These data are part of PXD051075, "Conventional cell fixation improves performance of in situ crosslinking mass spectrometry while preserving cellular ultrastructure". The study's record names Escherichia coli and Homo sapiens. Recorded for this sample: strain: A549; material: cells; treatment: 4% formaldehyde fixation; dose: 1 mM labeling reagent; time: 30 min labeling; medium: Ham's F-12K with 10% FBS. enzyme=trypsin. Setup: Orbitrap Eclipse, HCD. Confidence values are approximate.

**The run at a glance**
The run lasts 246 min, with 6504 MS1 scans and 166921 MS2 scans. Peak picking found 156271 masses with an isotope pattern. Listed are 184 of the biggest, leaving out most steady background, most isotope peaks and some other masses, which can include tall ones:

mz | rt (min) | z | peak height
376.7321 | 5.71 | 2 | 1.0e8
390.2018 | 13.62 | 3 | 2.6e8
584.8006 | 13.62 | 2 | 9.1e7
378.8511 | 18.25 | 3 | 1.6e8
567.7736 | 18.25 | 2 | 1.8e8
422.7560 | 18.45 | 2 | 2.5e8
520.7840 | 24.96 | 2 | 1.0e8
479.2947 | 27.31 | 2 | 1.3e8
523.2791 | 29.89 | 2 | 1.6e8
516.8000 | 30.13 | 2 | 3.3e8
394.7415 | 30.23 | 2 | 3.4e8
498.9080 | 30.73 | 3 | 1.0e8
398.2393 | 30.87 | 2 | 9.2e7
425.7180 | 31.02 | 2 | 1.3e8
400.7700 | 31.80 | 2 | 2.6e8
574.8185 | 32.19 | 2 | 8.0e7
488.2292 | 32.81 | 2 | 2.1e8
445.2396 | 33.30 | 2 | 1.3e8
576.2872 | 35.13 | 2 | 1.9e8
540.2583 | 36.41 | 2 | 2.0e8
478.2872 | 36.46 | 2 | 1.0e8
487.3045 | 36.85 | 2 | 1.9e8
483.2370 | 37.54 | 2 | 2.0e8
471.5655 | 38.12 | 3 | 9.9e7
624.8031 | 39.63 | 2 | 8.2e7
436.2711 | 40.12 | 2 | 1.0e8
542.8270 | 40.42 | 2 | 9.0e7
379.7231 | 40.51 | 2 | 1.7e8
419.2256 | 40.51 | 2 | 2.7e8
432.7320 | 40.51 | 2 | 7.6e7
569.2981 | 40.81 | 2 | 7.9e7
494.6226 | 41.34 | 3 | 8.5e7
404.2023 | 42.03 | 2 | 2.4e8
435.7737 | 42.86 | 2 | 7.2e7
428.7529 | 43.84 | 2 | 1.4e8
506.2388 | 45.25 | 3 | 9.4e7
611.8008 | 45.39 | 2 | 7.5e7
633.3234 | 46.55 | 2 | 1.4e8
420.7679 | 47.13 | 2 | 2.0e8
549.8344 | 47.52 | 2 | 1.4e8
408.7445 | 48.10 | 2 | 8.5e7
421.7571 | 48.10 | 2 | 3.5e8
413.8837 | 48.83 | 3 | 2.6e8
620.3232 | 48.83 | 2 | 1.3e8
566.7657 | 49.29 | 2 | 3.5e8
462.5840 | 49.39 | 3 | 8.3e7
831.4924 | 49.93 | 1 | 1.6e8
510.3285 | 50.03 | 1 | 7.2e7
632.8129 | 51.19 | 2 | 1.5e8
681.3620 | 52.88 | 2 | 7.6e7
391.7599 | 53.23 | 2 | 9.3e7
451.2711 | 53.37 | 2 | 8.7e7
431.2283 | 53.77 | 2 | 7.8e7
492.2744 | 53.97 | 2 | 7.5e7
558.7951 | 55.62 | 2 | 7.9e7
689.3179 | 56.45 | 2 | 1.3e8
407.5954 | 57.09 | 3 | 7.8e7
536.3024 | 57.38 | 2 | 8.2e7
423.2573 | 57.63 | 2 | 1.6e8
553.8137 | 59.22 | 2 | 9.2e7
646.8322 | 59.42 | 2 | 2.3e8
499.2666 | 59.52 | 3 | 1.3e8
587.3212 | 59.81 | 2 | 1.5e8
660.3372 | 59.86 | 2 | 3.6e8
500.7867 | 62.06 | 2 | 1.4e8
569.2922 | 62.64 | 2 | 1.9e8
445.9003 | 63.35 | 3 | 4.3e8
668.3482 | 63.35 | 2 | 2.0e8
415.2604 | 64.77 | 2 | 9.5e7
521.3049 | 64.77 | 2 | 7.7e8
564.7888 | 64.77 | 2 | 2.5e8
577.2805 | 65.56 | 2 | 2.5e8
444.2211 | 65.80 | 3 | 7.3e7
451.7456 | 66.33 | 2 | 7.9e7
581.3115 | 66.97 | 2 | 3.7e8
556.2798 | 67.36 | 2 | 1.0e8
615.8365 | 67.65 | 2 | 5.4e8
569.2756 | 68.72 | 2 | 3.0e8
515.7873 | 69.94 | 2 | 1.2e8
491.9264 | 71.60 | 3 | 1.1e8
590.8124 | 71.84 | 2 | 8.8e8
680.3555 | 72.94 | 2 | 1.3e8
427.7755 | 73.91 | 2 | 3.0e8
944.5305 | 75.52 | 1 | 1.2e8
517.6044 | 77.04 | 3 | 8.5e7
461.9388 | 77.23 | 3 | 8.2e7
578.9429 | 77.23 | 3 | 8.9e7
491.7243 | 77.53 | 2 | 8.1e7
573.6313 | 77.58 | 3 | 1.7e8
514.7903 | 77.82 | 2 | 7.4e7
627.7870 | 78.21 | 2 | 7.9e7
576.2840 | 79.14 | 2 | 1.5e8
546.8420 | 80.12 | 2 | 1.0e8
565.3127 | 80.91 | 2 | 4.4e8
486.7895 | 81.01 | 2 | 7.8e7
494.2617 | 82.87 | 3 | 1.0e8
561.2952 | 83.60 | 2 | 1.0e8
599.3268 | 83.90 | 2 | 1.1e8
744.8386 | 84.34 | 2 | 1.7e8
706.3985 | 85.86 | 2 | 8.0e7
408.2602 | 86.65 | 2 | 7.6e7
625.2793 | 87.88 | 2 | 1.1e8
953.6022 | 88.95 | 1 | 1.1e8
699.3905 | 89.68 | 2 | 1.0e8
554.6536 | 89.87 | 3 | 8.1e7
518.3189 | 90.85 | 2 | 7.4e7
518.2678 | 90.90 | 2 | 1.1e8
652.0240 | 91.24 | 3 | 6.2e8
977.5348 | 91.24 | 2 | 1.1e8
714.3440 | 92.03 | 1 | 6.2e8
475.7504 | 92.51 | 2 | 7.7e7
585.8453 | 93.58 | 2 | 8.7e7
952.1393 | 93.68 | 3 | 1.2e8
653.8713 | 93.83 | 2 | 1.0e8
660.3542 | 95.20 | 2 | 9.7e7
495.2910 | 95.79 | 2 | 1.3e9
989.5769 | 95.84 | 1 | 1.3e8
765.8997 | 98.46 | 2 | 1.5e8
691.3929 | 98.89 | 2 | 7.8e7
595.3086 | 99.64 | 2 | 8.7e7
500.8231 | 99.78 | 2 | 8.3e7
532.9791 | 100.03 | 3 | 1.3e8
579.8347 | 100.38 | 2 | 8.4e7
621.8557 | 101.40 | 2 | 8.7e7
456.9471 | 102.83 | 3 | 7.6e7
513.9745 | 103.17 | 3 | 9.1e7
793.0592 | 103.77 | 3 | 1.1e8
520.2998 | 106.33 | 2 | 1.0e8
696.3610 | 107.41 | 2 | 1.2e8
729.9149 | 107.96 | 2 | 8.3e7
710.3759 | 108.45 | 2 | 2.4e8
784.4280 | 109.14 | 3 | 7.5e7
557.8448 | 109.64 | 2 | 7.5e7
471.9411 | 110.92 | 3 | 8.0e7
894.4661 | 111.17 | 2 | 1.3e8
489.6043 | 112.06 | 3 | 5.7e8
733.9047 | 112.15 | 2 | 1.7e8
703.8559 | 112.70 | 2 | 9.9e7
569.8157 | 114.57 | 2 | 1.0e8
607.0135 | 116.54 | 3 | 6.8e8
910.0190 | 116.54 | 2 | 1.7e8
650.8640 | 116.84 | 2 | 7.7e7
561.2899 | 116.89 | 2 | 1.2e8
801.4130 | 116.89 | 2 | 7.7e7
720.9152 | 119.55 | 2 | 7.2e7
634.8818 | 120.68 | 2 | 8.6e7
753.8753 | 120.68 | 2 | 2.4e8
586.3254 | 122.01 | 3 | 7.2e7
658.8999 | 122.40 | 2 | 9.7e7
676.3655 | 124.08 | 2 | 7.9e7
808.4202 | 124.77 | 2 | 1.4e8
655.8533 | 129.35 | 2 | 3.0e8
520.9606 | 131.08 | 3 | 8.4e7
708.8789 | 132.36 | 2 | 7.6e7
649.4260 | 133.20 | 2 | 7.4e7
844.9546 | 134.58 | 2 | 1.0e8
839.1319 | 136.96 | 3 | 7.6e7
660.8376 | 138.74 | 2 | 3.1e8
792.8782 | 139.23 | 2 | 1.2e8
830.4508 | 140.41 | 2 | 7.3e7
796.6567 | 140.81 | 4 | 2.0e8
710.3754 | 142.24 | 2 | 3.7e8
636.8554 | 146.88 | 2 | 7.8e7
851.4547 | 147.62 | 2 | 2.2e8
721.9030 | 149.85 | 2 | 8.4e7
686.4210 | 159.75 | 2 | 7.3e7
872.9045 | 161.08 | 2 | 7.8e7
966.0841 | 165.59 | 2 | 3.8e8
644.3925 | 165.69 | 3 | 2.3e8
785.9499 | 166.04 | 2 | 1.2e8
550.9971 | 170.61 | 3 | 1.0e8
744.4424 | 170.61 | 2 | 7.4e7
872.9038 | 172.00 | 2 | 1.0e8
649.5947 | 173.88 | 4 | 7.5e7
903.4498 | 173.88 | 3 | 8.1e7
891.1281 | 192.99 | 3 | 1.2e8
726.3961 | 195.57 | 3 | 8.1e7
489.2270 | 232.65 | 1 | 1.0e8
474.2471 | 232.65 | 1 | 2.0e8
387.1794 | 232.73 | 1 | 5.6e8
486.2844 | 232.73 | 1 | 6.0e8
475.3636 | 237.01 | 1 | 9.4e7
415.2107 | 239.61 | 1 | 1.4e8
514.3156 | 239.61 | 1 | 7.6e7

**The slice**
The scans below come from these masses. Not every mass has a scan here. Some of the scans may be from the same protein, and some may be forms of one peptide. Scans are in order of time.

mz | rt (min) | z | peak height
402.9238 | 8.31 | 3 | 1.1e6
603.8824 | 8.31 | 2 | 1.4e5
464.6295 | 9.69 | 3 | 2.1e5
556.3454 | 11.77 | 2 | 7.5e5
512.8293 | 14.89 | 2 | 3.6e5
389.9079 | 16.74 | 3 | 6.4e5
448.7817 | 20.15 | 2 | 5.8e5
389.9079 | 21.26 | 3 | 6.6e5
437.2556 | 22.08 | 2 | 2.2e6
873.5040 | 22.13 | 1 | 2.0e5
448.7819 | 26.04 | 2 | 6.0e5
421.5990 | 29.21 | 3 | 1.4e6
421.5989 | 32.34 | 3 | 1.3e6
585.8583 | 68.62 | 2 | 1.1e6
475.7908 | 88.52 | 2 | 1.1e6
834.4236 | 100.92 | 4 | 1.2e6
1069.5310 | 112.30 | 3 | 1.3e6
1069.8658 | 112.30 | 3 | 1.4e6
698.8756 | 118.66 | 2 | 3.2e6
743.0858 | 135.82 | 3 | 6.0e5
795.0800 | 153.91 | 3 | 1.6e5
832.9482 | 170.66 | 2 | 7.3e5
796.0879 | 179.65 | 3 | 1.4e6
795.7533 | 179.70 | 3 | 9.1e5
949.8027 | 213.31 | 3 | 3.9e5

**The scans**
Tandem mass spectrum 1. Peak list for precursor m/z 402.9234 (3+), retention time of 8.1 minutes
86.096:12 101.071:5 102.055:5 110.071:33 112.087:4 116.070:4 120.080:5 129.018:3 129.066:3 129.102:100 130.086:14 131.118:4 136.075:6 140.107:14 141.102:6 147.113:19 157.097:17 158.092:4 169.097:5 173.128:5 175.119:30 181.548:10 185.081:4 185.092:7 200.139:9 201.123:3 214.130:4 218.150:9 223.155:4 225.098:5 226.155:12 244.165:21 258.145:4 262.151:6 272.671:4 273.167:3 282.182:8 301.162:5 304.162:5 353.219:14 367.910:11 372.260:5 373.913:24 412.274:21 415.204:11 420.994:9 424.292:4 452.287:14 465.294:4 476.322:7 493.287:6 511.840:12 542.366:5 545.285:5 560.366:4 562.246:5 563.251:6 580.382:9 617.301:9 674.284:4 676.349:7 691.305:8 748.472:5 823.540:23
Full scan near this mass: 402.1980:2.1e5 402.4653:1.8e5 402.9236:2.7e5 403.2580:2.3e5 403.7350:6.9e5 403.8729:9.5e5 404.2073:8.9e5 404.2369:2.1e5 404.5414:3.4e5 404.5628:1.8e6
Peak assignments:
147.113 → y1
244.165 → y2
372.260 → y3
542.366 → y5
823.540 → y7
412.274 → y7++
476.322 → y8++
511.840 → y9++
560.366 → y10++
373.913 → y10+++
185.092 → b2
129.102 → y1-H2O
130.086 → y1-NH3
226.155 → y2-H2O
157.097 → a2
353.219 → internal PK(+56.03)A
452.287 → internal PK(+56.03)AV
580.382 → internal PK(+56.03)AVK
Proposed peptide: SPAKPK(+56.03)AVKPK, probable, 85%; another sequence or form, unlikely, 15%
Protein: Histone H1.5 (H1-5, P16401)

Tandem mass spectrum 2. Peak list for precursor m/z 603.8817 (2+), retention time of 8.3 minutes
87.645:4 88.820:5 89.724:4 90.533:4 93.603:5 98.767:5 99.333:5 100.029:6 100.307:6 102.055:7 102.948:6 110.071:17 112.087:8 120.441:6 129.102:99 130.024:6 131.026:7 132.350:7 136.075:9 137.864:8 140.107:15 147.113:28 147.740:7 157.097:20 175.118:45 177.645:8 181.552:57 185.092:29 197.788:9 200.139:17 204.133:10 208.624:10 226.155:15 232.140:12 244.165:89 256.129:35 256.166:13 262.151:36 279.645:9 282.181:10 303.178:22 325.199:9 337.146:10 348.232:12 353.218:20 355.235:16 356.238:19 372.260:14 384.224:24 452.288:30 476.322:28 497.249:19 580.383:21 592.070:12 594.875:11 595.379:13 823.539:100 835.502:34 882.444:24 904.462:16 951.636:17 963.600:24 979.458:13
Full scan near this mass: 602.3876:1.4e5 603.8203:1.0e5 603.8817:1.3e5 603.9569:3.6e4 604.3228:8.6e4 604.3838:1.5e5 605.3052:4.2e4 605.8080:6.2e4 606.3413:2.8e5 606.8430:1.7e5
The same neutral mass as scan 1, at another charge and at about the same time. Shared peaks include scan 1's b2, y1, y2, y3, y7 and y8++.
Peak assignments:
147.113 → y1
244.165 → y2
372.260 → y3
823.539 → y7
951.636 → y8
476.322 → y8++
185.092 → b2
256.129 → b3
384.224 → b4
835.502 → b8
963.600 → b9
129.102 → y1-H2O
226.155 → y2-H2O
355.235 → y3-NH3
157.097 → a2
594.875 → p-H2O++
200.139 → internal AK
256.166 → internal K(+56.03)A
282.181 → internal PK(+56.03)
353.218 → internal PK(+56.03)A
452.288 → internal PK(+56.03)AV
580.383 → internal PK(+56.03)AVK
595.379 → p-H2O++ iso1
Proposed peptide: SPAKPK(+56.03)AVKPK, probable, 85%; another sequence or form, unlikely, 15%
Protein: Histone H1.5 (H1-5, P16401)

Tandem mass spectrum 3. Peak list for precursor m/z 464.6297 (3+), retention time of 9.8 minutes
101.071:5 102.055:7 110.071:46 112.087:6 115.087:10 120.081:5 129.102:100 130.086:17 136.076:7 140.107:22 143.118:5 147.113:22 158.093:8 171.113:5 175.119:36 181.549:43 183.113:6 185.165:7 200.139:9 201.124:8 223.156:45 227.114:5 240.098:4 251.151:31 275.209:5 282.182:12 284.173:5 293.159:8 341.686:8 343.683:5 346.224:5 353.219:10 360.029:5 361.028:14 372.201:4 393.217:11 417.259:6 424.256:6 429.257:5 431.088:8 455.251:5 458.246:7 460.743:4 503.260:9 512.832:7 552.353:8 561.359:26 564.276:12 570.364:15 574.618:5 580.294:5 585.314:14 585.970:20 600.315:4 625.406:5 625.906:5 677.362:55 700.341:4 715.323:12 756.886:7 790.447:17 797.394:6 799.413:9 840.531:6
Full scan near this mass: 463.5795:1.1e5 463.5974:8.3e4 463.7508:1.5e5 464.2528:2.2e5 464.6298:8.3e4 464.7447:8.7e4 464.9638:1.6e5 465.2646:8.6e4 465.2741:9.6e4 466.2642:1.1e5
Peak assignments:
147.113 → y1
570.364 → y5
840.531 → y8
512.832 → y9++
561.359 → y10++
625.406 → y11++
552.353 → b5
129.102 → y1-H2O
130.086 → y1-NH3
200.139 → y2-H2O
201.124 → y2-NH3
115.087 → a2
625.906 → y11++ iso1
Proposed peptide: AAKPK(+56.03)AAKPK(+56.03)AAK, unlikely, 35%; AAKPKAAK(+56.03)PK(+56.03)AAK, unlikely, 5%; another sequence or form, possible, 60%
Protein: Histone H1.5 (H1-5, P16401), if the peptide is right

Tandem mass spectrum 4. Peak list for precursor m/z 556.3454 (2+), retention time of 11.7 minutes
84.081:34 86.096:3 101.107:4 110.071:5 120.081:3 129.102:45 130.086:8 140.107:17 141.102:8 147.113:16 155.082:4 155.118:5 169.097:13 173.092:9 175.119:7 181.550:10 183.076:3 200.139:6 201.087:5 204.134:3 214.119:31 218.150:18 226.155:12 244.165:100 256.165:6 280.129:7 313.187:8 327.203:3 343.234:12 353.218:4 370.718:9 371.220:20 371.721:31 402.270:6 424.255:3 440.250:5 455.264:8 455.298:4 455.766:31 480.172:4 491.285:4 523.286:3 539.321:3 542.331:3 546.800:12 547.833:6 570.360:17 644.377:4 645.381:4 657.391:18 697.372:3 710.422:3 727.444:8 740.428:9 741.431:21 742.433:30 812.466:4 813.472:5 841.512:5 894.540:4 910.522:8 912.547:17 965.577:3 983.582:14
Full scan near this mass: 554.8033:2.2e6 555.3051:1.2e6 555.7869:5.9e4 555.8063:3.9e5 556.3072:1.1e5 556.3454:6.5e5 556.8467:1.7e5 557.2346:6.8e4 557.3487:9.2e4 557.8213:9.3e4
Peak assignments:
147.113 → y1
244.165 → y2
912.547 → y8
983.582 → y9
200.139 → b2
740.428 → b7
370.718 → b7++
965.577 → b9
129.102 → y1-H2O
130.086 → y1-NH3
226.155 → y2-H2O
894.540 → y8-H2O
101.107 → a1
547.833 → p-NH3++
440.250 → internal K(+56.03)SPA
84.081 → imm(K-NH3)
Proposed peptide: KATK(+56.03)SPAKPK, possible, 50%; KATKSPAK(+56.03)PK, unlikely, 5%; another sequence or form, possible, 45%
Protein: Histone H1.5 (H1-5, P16401), if the peptide is right

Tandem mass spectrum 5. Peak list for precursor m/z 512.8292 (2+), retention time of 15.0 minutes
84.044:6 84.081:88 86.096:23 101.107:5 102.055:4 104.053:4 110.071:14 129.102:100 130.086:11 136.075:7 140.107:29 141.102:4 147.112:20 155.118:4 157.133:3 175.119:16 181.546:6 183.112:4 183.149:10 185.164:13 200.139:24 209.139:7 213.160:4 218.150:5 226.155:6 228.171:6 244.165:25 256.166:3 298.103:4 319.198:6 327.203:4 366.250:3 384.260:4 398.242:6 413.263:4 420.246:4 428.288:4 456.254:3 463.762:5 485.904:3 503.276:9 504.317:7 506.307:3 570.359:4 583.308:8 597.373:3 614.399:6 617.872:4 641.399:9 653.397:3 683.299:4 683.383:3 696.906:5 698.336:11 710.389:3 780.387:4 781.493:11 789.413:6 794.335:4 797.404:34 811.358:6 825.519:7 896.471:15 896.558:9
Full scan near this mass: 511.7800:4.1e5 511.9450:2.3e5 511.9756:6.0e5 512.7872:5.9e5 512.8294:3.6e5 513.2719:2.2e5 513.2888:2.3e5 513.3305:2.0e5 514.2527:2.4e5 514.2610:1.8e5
Peak assignments:
147.112 → y1
244.165 → y2
428.288 → y3
570.359 → y5
641.399 → y6
825.519 → y7
413.263 → y7++
896.558 → y8
200.139 → b2
384.260 → b3
597.373 → b6
781.493 → b7
129.102 → y1-H2O
130.086 → y1-NH3
226.155 → y2-H2O
183.112 → b2-NH3
366.250 → b3-H2O
101.107 → a1
504.317 → p-NH3++
327.203 → internal AK(+56.03)A
398.242 → internal AK(+56.03)AA
84.081 → imm(K-NH3)
Proposed peptide: KAK(+56.03)AAAK(+56.03)PK, probable, 90%
Protein: Histone H1.5 (H1-5, P16401)

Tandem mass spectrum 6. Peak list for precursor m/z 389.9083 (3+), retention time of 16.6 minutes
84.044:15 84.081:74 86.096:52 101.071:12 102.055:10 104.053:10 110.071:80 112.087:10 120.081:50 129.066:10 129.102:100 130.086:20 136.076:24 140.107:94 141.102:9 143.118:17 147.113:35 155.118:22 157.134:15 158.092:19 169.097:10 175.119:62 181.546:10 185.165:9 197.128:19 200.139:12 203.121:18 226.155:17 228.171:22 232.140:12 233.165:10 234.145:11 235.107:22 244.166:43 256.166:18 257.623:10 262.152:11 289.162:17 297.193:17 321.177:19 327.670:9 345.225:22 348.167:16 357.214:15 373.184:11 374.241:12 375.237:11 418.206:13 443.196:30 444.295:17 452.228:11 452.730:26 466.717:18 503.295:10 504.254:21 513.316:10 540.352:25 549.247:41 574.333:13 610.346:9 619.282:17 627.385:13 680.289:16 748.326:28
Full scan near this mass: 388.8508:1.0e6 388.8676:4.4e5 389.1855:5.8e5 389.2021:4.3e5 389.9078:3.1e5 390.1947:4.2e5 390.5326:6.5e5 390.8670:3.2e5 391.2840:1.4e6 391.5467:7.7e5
Peak assignments:
147.113 → y1
244.166 → y2
540.352 → y5
627.385 → y6
256.166 → b2
357.214 → b3
129.102 → y1-H2O
130.086 → y1-NH3
226.155 → y2-H2O
157.134 → a1
228.171 → a2
84.081 → imm(K-NH3)
Proposed peptide: K(+56.03)ATK(+56.03)SPAKPK, possible, 40%; another sequence or form, possible, 60%
Protein: Histone H1.5 (H1-5, P16401), if the peptide is right

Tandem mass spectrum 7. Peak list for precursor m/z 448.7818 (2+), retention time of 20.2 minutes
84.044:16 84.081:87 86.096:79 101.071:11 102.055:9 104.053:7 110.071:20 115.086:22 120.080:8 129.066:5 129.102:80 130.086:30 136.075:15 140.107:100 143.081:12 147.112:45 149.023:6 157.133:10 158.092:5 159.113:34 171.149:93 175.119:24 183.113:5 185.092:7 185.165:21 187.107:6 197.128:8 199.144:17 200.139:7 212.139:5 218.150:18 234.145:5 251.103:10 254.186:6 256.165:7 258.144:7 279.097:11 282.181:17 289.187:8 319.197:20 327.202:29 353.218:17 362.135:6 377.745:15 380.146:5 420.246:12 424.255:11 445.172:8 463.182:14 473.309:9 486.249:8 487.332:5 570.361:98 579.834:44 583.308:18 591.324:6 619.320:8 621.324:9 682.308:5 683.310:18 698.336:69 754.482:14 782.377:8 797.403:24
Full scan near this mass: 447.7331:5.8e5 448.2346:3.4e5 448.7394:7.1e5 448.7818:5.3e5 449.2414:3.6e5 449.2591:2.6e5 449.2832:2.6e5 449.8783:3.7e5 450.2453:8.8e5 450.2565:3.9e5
Peak assignments:
147.112 → y1
218.150 → y2
289.187 → y3
473.309 → y4
570.361 → y5
754.482 → y6
377.745 → y6++
143.081 → b2
327.202 → b3
424.255 → b4
129.102 → y1-H2O
130.086 → y1-NH3
200.139 → y2-H2O
115.086 → a2
353.218 → internal AK(+56.03)P
84.081 → imm(K-NH3)
Proposed peptide: AAK(+56.03)PK(+56.03)AAK, probable, 90%
Protein: Histone H1.5 (H1-5, P16401)

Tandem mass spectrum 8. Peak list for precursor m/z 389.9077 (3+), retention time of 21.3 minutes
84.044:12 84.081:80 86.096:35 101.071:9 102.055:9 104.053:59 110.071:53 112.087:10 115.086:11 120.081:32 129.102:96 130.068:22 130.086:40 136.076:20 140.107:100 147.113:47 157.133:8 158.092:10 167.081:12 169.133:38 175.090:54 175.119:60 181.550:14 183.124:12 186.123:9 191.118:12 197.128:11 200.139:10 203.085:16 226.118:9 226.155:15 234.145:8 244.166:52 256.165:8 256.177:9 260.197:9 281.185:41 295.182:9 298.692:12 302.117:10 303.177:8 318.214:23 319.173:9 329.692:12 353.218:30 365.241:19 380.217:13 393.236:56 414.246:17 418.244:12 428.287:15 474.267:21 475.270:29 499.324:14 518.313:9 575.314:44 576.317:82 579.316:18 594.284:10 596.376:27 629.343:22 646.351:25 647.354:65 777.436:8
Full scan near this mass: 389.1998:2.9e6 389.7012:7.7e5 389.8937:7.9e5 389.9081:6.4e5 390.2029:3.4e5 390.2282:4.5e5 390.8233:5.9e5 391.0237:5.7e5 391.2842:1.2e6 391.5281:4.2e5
Peak assignments:
147.113 → y1
244.166 → y2
428.287 → y3
499.324 → y4
596.376 → y5
298.692 → y5++
256.165 → b2
129.102 → y1-H2O
130.086 → y1-NH3
226.155 → y2-H2O
157.133 → a1
84.081 → imm(K-NH3)
Proposed peptide: K(+56.03)ATKSPAK(+56.03)PK, unlikely, 30%; KATK(+56.03)SPAK(+56.03)PK, unlikely, 5%; another sequence or form, likely, 65%
Protein: Histone H1.5 (H1-5, P16401), if the peptide is right

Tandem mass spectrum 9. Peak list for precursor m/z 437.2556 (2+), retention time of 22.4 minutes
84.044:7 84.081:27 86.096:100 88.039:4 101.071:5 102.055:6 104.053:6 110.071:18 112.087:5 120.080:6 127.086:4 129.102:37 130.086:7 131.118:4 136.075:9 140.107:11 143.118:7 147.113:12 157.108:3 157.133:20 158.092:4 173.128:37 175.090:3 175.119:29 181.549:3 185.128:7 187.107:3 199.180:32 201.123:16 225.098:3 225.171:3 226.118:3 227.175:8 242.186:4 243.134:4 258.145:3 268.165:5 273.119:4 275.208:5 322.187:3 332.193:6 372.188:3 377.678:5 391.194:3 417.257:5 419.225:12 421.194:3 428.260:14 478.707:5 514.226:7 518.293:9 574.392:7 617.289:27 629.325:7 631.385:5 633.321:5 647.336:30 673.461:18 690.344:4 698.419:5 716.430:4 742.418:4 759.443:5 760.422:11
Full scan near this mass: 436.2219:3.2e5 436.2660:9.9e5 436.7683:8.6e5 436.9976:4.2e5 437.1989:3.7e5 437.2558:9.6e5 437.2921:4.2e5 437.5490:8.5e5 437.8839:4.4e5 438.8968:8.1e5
Peak assignments:
147.113 → y1
332.193 → y3
419.225 → y4
518.293 → y5
647.336 → y6
760.422 → y7
227.175 → b2
129.102 → y1-H2O
130.086 → y1-NH3
258.145 → y2-NH3
629.325 → y6-H2O
199.180 → a2
273.119 → internal SGQ
372.188 → internal VSGQ
84.044 → imm(E-H2O)
84.081 → imm(K-NH3)
86.096 → imm(L/I)
101.071 → imm(Q)
102.055 → imm(E)
Proposed peptide: IIEVSGQK, confident, 99%
Protein: Ras-related protein Rab-14 (RAB14, P61106)

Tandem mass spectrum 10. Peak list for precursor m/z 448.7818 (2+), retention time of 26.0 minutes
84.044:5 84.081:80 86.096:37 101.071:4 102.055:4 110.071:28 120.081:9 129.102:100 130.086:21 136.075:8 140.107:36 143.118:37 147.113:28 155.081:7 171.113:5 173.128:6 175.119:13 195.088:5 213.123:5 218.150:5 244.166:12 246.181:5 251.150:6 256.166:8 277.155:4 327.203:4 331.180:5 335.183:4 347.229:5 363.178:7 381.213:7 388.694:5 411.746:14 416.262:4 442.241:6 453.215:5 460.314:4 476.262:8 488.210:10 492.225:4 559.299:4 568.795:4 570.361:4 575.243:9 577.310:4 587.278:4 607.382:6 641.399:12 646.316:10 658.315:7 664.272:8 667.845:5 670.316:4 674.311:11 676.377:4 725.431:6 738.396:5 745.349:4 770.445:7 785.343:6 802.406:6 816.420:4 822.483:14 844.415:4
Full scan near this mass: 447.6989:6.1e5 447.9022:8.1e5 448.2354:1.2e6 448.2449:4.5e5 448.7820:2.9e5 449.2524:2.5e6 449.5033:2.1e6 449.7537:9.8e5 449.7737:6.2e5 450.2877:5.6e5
Peak assignments:
147.113 → y1
244.166 → y2
570.361 → y5
641.399 → y6
256.166 → b2
327.203 → b3
129.102 → y1-H2O
130.086 → y1-NH3
381.213 → b4-NH3
84.081 → imm(K-NH3)
Proposed peptide: AK(+56.03)AAAK(+56.03)PK, possible, 40%; another sequence or form, possible, 60%
Protein: Histone H1.5 (H1-5, P16401), if the peptide is right

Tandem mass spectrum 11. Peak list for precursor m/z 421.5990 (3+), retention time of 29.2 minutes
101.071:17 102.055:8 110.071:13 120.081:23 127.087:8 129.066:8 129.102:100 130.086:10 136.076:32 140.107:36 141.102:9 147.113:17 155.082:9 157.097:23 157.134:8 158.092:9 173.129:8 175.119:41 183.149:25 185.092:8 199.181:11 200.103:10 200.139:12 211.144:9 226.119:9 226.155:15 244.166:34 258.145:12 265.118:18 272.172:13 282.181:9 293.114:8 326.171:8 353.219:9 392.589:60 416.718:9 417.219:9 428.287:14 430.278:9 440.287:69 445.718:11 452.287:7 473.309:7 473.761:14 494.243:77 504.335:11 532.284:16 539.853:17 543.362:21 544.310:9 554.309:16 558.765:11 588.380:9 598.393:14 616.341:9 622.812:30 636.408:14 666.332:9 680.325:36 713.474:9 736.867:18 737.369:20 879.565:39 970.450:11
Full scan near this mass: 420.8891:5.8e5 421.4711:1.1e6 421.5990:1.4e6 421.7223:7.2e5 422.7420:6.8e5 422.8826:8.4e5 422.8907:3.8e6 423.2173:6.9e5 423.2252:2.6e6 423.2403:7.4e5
Against scan 2, the neutral mass is about 56.03 Da heavier. Shared peaks include scan 2's b2, y1 and y2. Shifted by that mass, divided by the ion's charge: that scan's y3 to 428.287, y7 to 879.565, y8++ to 504.335.
Peak assignments:
147.113 → y1
244.166 → y2
428.287 → y3
598.393 → y5
879.565 → y7
440.287 → y7++
504.335 → y8++
539.853 → y9++
588.380 → y10++
392.589 → y10+++
185.092 → b2
129.102 → y1-H2O
130.086 → y1-NH3
226.155 → y2-H2O
157.097 → a2
353.219 → internal PK(+56.03)A
452.287 → internal PK(+56.03)AV
636.408 → internal PK(+56.03)AVK(+56.03)
Proposed peptide: SPAKPK(+56.03)AVK(+56.03)PK, probable, 90%
Protein: Histone H1.5 (H1-5, P16401)

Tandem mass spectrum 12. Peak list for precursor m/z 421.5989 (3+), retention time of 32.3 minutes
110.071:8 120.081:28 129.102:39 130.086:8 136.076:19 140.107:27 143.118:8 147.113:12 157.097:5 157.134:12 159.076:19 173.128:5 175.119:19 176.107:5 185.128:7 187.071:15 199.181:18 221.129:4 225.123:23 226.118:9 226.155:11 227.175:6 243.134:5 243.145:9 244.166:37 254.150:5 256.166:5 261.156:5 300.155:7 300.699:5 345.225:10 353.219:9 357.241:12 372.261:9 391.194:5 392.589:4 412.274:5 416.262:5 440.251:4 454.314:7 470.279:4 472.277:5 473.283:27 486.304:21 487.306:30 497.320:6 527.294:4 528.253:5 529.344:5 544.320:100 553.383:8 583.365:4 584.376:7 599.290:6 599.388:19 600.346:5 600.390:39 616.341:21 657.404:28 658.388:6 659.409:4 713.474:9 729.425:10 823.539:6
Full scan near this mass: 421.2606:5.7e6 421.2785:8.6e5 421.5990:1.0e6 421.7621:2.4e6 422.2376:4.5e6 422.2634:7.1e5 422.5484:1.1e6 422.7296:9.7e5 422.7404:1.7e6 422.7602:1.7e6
Peak assignments:
147.113 → y1
244.166 → y2
372.261 → y3
823.539 → y7
412.274 → y7++
392.589 → y10+++
440.251 → b4
129.102 → y1-H2O
130.086 → y1-NH3
226.155 → y2-H2O
157.097 → a2
Proposed peptide: SPAK(+56.03)PK(+56.03)AVKPK, unlikely, 30%; another sequence or form, likely, 70%
Protein: Histone H1.5 (H1-5, P16401), if the peptide is right

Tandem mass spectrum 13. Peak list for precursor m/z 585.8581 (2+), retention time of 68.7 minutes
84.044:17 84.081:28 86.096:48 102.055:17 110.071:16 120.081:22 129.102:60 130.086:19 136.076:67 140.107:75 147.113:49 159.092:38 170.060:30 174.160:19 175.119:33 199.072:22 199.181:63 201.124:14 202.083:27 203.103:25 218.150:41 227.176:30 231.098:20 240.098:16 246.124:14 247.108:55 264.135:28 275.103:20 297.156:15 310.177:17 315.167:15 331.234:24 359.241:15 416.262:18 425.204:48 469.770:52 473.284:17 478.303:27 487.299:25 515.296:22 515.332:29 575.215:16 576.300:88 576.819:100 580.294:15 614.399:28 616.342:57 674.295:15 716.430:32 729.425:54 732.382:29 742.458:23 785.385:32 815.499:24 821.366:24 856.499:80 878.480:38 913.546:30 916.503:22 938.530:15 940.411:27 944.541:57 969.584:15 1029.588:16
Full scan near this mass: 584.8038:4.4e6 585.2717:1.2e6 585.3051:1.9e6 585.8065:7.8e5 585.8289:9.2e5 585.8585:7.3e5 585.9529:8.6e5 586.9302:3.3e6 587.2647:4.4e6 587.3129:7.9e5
Peak assignments:
147.113 → y1
716.430 → y6
815.499 → y7
944.541 → y8
227.176 → b2
129.102 → y1-H2O
130.086 → y1-NH3
199.181 → a2
84.044 → imm(E-H2O)
84.081 → imm(K-NH3)
86.096 → imm(L/I)
102.055 → imm(E)
Proposed peptide: IIEVSGQK(+56.03)IK, possible, 40%; another sequence or form, possible, 60%
Protein: Ras-related protein Rab-14 (RAB14, P61106), if the peptide is right

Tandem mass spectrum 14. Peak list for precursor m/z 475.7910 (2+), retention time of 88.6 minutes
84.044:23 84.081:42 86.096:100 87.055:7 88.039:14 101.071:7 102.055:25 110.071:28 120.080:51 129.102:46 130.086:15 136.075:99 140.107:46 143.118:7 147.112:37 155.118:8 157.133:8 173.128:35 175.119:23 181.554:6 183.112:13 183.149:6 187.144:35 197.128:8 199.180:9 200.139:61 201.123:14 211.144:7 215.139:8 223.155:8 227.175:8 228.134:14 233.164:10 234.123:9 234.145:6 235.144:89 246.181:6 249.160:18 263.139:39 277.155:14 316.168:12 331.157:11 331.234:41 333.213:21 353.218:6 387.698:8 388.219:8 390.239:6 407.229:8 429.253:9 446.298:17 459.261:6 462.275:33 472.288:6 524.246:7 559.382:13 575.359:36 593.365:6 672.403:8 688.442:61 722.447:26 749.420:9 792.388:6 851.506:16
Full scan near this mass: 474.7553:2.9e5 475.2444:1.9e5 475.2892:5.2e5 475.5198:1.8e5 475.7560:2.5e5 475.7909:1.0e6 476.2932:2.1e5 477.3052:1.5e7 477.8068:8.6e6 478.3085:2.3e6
Peak assignments:
147.112 → y1
331.234 → y2
462.275 → y3
575.359 → y4
688.442 → y5
851.506 → y6
263.139 → b2
129.102 → y1-H2O
130.086 → y1-NH3
235.144 → a2
199.180 → internal LL-CO
227.175 → internal LL
249.160 → internal YL-CO
277.155 → internal YL
316.168 → internal MK(+56.03)
390.239 → internal YLL
429.253 → internal LMK(+56.03)
84.081 → imm(K-NH3)
86.096 → imm(L/I)
136.075 → imm(Y)
Proposed peptide: VYLLMK(+56.03)K, probable, 90%
Protein: DNA-directed RNA polymerases I, II, and III subunit RPABC3 (POLR2H, P52434)
Likely co-fragmented peptide: NLYIISVK (2+, m/z 475.29): b2 228.134, y2 246.181, y3 333.213, y4 446.298, y5 559.382, y6 722.447

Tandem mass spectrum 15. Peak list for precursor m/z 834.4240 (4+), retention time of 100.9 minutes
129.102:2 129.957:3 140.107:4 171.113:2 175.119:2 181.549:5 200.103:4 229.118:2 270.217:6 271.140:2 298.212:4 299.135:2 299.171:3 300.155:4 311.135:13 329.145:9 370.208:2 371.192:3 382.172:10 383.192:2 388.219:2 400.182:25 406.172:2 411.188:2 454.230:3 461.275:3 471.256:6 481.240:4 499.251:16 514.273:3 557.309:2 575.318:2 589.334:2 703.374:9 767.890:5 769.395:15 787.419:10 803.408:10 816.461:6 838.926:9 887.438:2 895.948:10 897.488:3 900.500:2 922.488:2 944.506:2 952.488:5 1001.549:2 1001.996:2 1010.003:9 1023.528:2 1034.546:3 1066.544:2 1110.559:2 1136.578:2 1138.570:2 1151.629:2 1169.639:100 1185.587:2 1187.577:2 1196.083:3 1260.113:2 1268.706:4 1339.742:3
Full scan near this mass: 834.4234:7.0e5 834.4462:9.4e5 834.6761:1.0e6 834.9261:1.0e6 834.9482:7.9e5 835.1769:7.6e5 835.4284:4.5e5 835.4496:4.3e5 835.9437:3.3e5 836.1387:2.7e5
Peak assignments:
175.119 → y1
514.273 → y5
769.395 → y8
897.488 → y9
1034.546 → y10
767.890 → y15++
803.408 → y16++
838.926 → y17++
895.948 → y18++
952.488 → y19++
1010.003 → y20++
1066.544 → y21++
1138.570 → y23++
1196.083 → y24++
1260.113 → y25++
298.212 → b2
461.275 → b3
589.334 → b4
703.374 → b5
816.461 → b6
887.438 → y18-NH3++
1187.577 → y24-NH3++
1185.587 → b10-H2O
270.217 → a2
299.171 → internal LNA
370.208 → internal LNAA
406.172 → internal YQN
481.240 → internal PSAPQ
Proposed peptide: K(+56.03)IYQNIQDGSLDLNAAESGVQHKPSAPQGGR, probable, 85%; another sequence or form, unlikely, 15%
Protein: Ras-related protein Rab-14 (RAB14, P61106)

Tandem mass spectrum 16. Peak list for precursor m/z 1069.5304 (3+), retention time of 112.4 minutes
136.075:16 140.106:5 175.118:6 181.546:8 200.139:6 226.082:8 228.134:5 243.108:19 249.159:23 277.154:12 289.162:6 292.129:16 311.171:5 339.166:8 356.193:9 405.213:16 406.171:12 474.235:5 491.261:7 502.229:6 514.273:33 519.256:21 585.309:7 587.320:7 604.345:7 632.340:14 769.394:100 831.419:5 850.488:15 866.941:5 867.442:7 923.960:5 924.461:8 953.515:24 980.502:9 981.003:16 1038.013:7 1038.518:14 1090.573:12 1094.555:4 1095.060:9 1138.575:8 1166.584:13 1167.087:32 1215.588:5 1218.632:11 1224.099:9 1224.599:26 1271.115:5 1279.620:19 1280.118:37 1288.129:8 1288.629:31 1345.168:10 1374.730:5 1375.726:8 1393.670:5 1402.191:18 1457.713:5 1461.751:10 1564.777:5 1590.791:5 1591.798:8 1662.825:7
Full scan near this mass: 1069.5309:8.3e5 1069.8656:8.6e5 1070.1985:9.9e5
Compared with scan 15, the neutral mass is about 128.10 Da lighter. Shared peaks include that scan's y1, y5 and y8.
Peak assignments:
175.118 → y1
289.162 → y3
514.273 → y5
585.309 → y6
769.394 → y8
953.515 → y9
1090.573 → y10
1218.632 → y11
1374.730 → y13
1461.751 → y14
1590.791 → y15
831.419 → y16++
866.941 → y17++
923.960 → y18++
980.502 → y19++
1038.013 → y20++
1094.555 → y21++
1166.584 → y23++
1224.099 → y24++
1288.129 → y25++
277.154 → b2
405.213 → b3
519.256 → b4
632.340 → b5
1215.588 → y24-NH3++
1279.620 → y25-NH3++
502.229 → b4-NH3
249.159 → a2
491.261 → a4
604.345 → a5
200.139 → internal NI-CO
228.134 → internal NI
243.108 → internal QN
292.129 → internal YQ
356.193 → internal QNI
406.171 → internal YQN
136.075 → imm(Y)
867.442 → y17++ iso1
924.461 → y18++ iso1
981.003 → y19++ iso1
1038.518 → y20++ iso1
1095.060 → y21++ iso1
1167.087 → y23++ iso1
1224.599 → y24++ iso1
1280.118 → y25-NH3++ iso1
1591.798 → y15 iso1
Proposed peptide: IYQNIQDGSLDLNAAESGVQHK(+56.03)PSAPQGGR, probable, 90%
Protein: Ras-related protein Rab-14 (RAB14, P61106)

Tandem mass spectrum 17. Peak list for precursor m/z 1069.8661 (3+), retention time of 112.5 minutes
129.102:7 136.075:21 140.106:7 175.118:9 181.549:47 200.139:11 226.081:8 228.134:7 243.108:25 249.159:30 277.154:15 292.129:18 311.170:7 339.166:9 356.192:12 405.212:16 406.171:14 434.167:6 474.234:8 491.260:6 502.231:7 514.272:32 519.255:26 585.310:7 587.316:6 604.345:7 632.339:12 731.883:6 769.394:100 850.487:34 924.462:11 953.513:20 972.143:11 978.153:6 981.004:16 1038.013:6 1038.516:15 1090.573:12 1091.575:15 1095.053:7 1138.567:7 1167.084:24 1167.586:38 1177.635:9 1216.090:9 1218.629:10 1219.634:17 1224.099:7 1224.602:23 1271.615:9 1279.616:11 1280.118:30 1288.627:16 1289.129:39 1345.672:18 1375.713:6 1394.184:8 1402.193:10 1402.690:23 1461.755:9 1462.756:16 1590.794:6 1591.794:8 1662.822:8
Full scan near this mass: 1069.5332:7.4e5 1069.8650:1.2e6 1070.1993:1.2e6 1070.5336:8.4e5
Compared with scan 16, the neutral mass is about 1.01 Da heavier. Recurring here: scan 16's b2, b3, b4, b5, y1, y5, y6 and y8. Moved by the same mass: that scan's y10 to 1091.575, y11 to 1219.634, y13 to 1375.713, y14 to 1462.756, y15 to 1591.794.
Peak assignments:
175.118 → y1
514.272 → y5
585.310 → y6
769.394 → y8
1091.575 → y10
1219.634 → y11
1375.713 → y13
1462.756 → y14
731.883 → y14++
1591.794 → y15
1662.822 → y16
924.462 → y18++
981.004 → y19++
1038.516 → y20++
1095.053 → y21++
1138.567 → y22++
1167.084 → y23++
1224.602 → y24++
1288.627 → y25++
1402.193 → y27++
277.154 → b2
405.212 → b3
519.255 → b4
632.339 → b5
1216.090 → y24-NH3++
1279.616 → y25-H2O++
1280.118 → y25-NH3++
502.231 → b4-NH3
249.159 → a2
491.260 → a4
604.345 → a5
200.139 → internal NI-CO
228.134 → internal NI
243.108 → internal QN
292.129 → internal YQ
356.192 → internal QNI
406.171 → internal YQN
136.075 → imm(Y)
1167.586 → y23++ iso1
1289.129 → y25++ iso1
1402.690 → y27++ iso1
Proposed peptide: IYQNIQDGSLDLNAAESGVQHK(+57.02)PSAPQGGR, possible, 55%; IYQNIQDGSLDLNAAESGVQH(+57.02)KPSAPQGGR, unlikely, 20%; another sequence or form, unlikely, 25%
Protein: Ras-related protein Rab-14 (RAB14, P61106), if the peptide is right

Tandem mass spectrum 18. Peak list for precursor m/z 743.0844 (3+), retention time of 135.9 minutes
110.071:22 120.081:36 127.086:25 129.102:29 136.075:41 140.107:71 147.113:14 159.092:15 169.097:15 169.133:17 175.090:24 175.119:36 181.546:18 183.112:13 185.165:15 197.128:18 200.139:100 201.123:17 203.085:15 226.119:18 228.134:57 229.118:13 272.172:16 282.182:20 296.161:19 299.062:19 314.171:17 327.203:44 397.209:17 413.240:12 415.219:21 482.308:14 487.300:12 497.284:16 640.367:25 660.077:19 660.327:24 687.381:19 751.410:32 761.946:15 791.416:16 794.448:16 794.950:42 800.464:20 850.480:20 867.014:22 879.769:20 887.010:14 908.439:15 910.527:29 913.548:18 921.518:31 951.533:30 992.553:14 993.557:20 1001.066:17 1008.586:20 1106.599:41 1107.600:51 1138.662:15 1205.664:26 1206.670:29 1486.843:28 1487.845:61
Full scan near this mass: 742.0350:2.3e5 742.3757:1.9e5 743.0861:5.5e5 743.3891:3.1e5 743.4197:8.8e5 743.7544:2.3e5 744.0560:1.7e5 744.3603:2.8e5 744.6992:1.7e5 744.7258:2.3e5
Peak assignments:
175.119 → y1
272.172 → y2
487.300 → y4
751.410 → y6
850.480 → y7
921.518 → y8
992.553 → y9
1106.599 → y10
1205.664 → y11
1486.843 → y14
794.448 → y15++
228.134 → b2
327.203 → b3
640.367 → b5
200.139 → a2
282.182 → internal PAL
397.209 → internal EK(+56.03)T-H2O
413.240 → internal VEK(+56.03)
415.219 → internal EK(+56.03)T
136.075 → imm(Y)
1107.600 → y10 iso1
1206.670 → y11 iso1
Proposed peptide: NLVEK(+56.03)TPALVNAAVTYSKPR, probable, 90%
Protein: ATP synthase F(0) complex subunit g, mitochondrial (ATP5MG, O75964)

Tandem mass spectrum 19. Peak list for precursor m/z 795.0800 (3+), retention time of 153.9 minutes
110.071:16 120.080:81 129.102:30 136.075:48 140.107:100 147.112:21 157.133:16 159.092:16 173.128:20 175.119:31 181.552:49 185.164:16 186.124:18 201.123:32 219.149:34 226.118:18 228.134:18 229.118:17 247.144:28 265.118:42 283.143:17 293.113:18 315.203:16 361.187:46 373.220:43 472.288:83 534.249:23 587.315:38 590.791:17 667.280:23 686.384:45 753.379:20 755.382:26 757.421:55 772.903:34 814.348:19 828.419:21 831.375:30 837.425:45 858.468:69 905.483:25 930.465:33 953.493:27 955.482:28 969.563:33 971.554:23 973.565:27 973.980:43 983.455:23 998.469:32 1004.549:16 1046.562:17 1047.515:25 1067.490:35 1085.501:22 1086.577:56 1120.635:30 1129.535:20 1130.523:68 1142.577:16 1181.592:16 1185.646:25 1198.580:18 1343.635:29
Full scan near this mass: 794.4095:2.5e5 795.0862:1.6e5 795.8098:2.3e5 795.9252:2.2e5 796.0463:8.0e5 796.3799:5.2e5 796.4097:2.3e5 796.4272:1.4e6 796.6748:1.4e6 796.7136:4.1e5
Peak assignments:
175.119 → y1
373.220 → y3
472.288 → y4
587.315 → y5
686.384 → y6
757.421 → y7
858.468 → y8
971.554 → y9
1086.577 → y10
1185.646 → y11
667.280 → b6
814.348 → b7
998.469 → b8
1085.501 → b9
1198.580 → b10
228.134 → y4-NH3++
1067.490 → b9-H2O
534.249 → b9-H2O++
590.791 → b10-H2O++
110.071 → imm(H)
120.080 → imm(F)
Proposed peptide: DHTNAQFK(+56.03)SLVDLTAVDVPTR, probable, 90%
Protein: NADH dehydrogenase [ubiquinone] iron-sulfur protein 3, mitochondrial (NDUFS3, O75489)

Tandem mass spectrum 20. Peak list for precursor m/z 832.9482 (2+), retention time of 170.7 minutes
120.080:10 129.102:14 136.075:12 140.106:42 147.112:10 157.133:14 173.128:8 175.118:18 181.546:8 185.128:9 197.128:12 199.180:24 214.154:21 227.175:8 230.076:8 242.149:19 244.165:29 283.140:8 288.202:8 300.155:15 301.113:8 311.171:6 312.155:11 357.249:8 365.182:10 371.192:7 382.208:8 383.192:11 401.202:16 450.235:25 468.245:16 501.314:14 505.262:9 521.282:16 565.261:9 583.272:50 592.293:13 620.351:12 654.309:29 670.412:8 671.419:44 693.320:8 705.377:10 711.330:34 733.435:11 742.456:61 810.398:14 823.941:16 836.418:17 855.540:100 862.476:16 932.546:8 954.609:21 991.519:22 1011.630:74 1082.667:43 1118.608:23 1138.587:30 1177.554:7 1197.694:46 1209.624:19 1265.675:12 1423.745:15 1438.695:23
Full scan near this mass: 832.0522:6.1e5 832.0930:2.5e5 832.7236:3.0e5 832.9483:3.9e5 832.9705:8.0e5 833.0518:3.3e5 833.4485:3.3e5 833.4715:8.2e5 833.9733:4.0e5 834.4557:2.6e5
Peak assignments:
147.112 → y1
244.165 → y2
357.249 → y3
670.412 → y6
932.546 → y8
1118.608 → y10
1265.675 → y11
1423.745 → y13
242.149 → b2
129.102 → y1-H2O
311.171 → b3-H2O
312.155 → b3-NH3
382.208 → b4-H2O
383.192 → b4-NH3
1177.554 → b11-H2O
214.154 → a2
823.941 → p-H2O++
120.080 → imm(F)
136.075 → imm(Y)
Proposed peptide: QLSAFGEYVAEILPK, confident, 99%
Protein: NADH dehydrogenase [ubiquinone] iron-sulfur protein 3, mitochondrial (NDUFS3, O75489)
Likely co-fragmented peptide: AEGSDVANAVLDGADC(+57.02)IMLSGETAK (3+, m/z 832.05): y5 505.262, y6 592.293, y7 705.377, y8 836.418

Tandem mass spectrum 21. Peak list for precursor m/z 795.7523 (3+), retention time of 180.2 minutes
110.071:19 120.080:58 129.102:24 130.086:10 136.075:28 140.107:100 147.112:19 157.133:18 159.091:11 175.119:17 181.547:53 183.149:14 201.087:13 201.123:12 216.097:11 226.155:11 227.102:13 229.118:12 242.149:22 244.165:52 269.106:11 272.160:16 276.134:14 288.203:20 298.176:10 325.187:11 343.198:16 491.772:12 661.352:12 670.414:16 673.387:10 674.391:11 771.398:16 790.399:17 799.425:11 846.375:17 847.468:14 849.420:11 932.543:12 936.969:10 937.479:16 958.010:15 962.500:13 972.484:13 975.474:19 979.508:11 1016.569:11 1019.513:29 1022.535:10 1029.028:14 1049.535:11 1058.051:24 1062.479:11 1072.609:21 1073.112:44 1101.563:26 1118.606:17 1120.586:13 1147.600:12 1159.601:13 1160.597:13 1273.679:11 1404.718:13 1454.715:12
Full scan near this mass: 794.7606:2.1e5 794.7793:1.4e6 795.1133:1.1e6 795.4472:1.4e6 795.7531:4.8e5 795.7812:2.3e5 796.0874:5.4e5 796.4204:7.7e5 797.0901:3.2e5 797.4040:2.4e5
Peak assignments:
147.112 → y1
244.165 → y2
670.414 → y6
932.543 → y8
1118.606 → y10
849.420 → b7
962.500 → b8
1049.535 → b9
129.102 → y1-H2O
130.086 → y1-NH3
226.155 → y2-H2O
272.160 → internal LSA
276.134 → internal AFG
110.071 → imm(H)
120.080 → imm(F)
136.075 → imm(Y)
Proposed peptide: NDVAHK(+56.03)QLSAFGEYVAEILPK, unlikely, 35%; another sequence or form, likely, 65%
Protein: NADH dehydrogenase [ubiquinone] iron-sulfur protein 3, mitochondrial (NDUFS3, O75489), if the peptide is right

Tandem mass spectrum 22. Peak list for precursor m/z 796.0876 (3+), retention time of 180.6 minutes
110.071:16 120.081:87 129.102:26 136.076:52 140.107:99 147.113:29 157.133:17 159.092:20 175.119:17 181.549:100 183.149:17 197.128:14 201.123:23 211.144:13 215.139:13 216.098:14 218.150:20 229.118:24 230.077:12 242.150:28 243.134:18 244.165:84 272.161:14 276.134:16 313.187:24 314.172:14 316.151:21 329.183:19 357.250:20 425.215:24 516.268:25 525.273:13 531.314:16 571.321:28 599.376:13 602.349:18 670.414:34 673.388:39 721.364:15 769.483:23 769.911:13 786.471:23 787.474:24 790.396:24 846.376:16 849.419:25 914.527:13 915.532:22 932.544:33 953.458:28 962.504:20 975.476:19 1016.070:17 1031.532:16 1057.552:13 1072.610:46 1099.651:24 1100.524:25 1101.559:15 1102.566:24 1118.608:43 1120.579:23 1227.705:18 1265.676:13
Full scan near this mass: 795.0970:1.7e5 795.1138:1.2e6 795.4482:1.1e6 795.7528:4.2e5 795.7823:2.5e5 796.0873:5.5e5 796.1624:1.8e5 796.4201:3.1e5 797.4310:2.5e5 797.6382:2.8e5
Peak assignments:
147.113 → y1
244.165 → y2
357.250 → y3
599.376 → y5
670.414 → y6
769.483 → y7
932.544 → y8
1118.608 → y10
1265.676 → y11
230.077 → b2
721.364 → b6
849.419 → b7
425.215 → b7++
962.504 → b8
525.273 → b9++
1120.579 → b10
129.102 → y1-H2O
914.527 → y8-H2O
1031.532 → b9-H2O
516.268 → b9-H2O++
1102.566 → b10-H2O
183.149 → internal LP-CO
201.123 → internal LS
211.144 → internal LP
215.139 → internal EI-CO
242.150 → internal QL
243.134 → internal EI
272.161 → internal LSA
276.134 → internal AFG
313.187 → internal K(+56.03)Q
314.172 → internal AEI
329.183 → internal QLS
110.071 → imm(H)
120.081 → imm(F)
136.076 → imm(Y)
915.532 → y8-H2O iso1
Proposed peptide: NDVAHK(+56.03)QLSAFGEYVAEILPK with an M+1 precursor, probable, 90%
Protein: NADH dehydrogenase [ubiquinone] iron-sulfur protein 3, mitochondrial (NDUFS3, O75489)

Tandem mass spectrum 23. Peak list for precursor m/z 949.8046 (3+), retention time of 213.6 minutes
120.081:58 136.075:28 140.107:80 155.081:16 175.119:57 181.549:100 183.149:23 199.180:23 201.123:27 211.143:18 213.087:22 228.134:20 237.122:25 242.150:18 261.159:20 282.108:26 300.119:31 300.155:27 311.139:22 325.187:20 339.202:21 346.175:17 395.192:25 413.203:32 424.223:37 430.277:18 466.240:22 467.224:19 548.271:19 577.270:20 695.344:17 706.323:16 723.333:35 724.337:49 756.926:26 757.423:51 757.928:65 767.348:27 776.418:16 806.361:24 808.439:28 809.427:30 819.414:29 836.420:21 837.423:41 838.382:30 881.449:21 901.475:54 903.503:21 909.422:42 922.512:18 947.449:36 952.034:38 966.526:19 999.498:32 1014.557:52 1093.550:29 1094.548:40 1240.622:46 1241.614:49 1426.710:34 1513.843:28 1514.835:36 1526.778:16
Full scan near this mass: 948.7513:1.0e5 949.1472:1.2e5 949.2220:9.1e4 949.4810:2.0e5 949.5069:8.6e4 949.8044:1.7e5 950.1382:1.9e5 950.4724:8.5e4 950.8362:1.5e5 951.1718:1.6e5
Peak assignments:
175.119 → y1
467.224 → y3
767.348 → y5
838.382 → y6
909.422 → y7
1093.550 → y8
1240.622 → y9
1426.710 → y11
723.333 → b6
806.361 → b7-H2O
237.122 → a2
120.081 → imm(F)
136.075 → imm(Y)
724.337 → b6 iso1
1094.548 → y8 iso1
Proposed peptide: TYTDELTPIESAVSVFK(+56.03)AANWYER with an M+1 precursor, possible, 40%; another sequence or form, possible, 60%
Protein: NADH dehydrogenase [ubiquinone] iron-sulfur protein 3, mitochondrial (NDUFS3, O75489), if the peptide is right

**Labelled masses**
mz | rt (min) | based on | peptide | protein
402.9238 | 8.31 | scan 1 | SPAKPK(+56.03)AVKPK | H1-5
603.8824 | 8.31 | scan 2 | SPAKPK(+56.03)AVKPK | H1-5
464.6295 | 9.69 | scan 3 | AAKPK(+56.03)AAKPK(+56.03)AAK (only a guess) | H1-5, if the peptide is right
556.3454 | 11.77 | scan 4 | KATK(+56.03)SPAKPK (only a guess) | H1-5, if the peptide is right
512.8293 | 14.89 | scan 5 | KAK(+56.03)AAAK(+56.03)PK | H1-5
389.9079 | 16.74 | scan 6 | K(+56.03)ATK(+56.03)SPAKPK (only a guess) | H1-5, if the peptide is right
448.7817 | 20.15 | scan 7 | AAK(+56.03)PK(+56.03)AAK | H1-5
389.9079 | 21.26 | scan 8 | K(+56.03)ATKSPAK(+56.03)PK (only a guess) | H1-5, if the peptide is right
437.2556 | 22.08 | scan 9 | IIEVSGQK | RAB14
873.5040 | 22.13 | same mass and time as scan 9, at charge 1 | IIEVSGQK | RAB14
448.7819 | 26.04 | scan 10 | AK(+56.03)AAAK(+56.03)PK (only a guess) | H1-5, if the peptide is right
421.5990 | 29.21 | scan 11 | SPAKPK(+56.03)AVK(+56.03)PK | H1-5
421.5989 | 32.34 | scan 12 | SPAK(+56.03)PK(+56.03)AVKPK (only a guess) | H1-5, if the peptide is right
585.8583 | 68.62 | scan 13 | IIEVSGQK(+56.03)IK (only a guess) | RAB14, if the peptide is right
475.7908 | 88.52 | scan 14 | VYLLMK(+56.03)K | POLR2H
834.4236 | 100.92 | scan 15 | K(+56.03)IYQNIQDGSLDLNAAESGVQHKPSAPQGGR | RAB14
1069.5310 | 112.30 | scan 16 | IYQNIQDGSLDLNAAESGVQHK(+56.03)PSAPQGGR | RAB14
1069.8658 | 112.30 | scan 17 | IYQNIQDGSLDLNAAESGVQHK(+57.02)PSAPQGGR (uncertain) | RAB14, if the peptide is right
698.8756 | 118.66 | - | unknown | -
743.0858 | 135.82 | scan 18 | NLVEK(+56.03)TPALVNAAVTYSKPR | ATP5MG
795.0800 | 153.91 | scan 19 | DHTNAQFK(+56.03)SLVDLTAVDVPTR | NDUFS3
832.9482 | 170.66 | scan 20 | QLSAFGEYVAEILPK | NDUFS3
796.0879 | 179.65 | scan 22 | NDVAHK(+56.03)QLSAFGEYVAEILPK with an M+1 precursor | NDUFS3
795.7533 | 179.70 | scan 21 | NDVAHK(+56.03)QLSAFGEYVAEILPK (only a guess) | NDUFS3, if the peptide is right
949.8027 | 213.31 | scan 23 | TYTDELTPIESAVSVFK(+56.03)AANWYER with an M+1 precursor (only a guess) | NDUFS3, if the peptide is right

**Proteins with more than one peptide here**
- Scans 1, 2, 5, 7 and 11: 3 peptides of Histone H1.5 (H1-5, P16401). These scans cover residues 176-184 and 189-207 of its 226 residues. Scans 3, 4, 6, 8, 10 and 12 may belong here too.
- Scans 9, 15 and 16: 3 peptides of Ras-related protein Rab-14 (RAB14, P61106). These scans cover residues 52-59 and 171-201 of its 215 residues. Scans 13 and 17 may belong here too.
- Scans 19, 20 and 22: 3 peptides of NADH dehydrogenase [ubiquinone] iron-sulfur protein 3, mitochondrial (NDUFS3, O75489). These scans cover residues 51-71 and 102-122 of its 264 residues. Scans 21 and 23 may belong here too.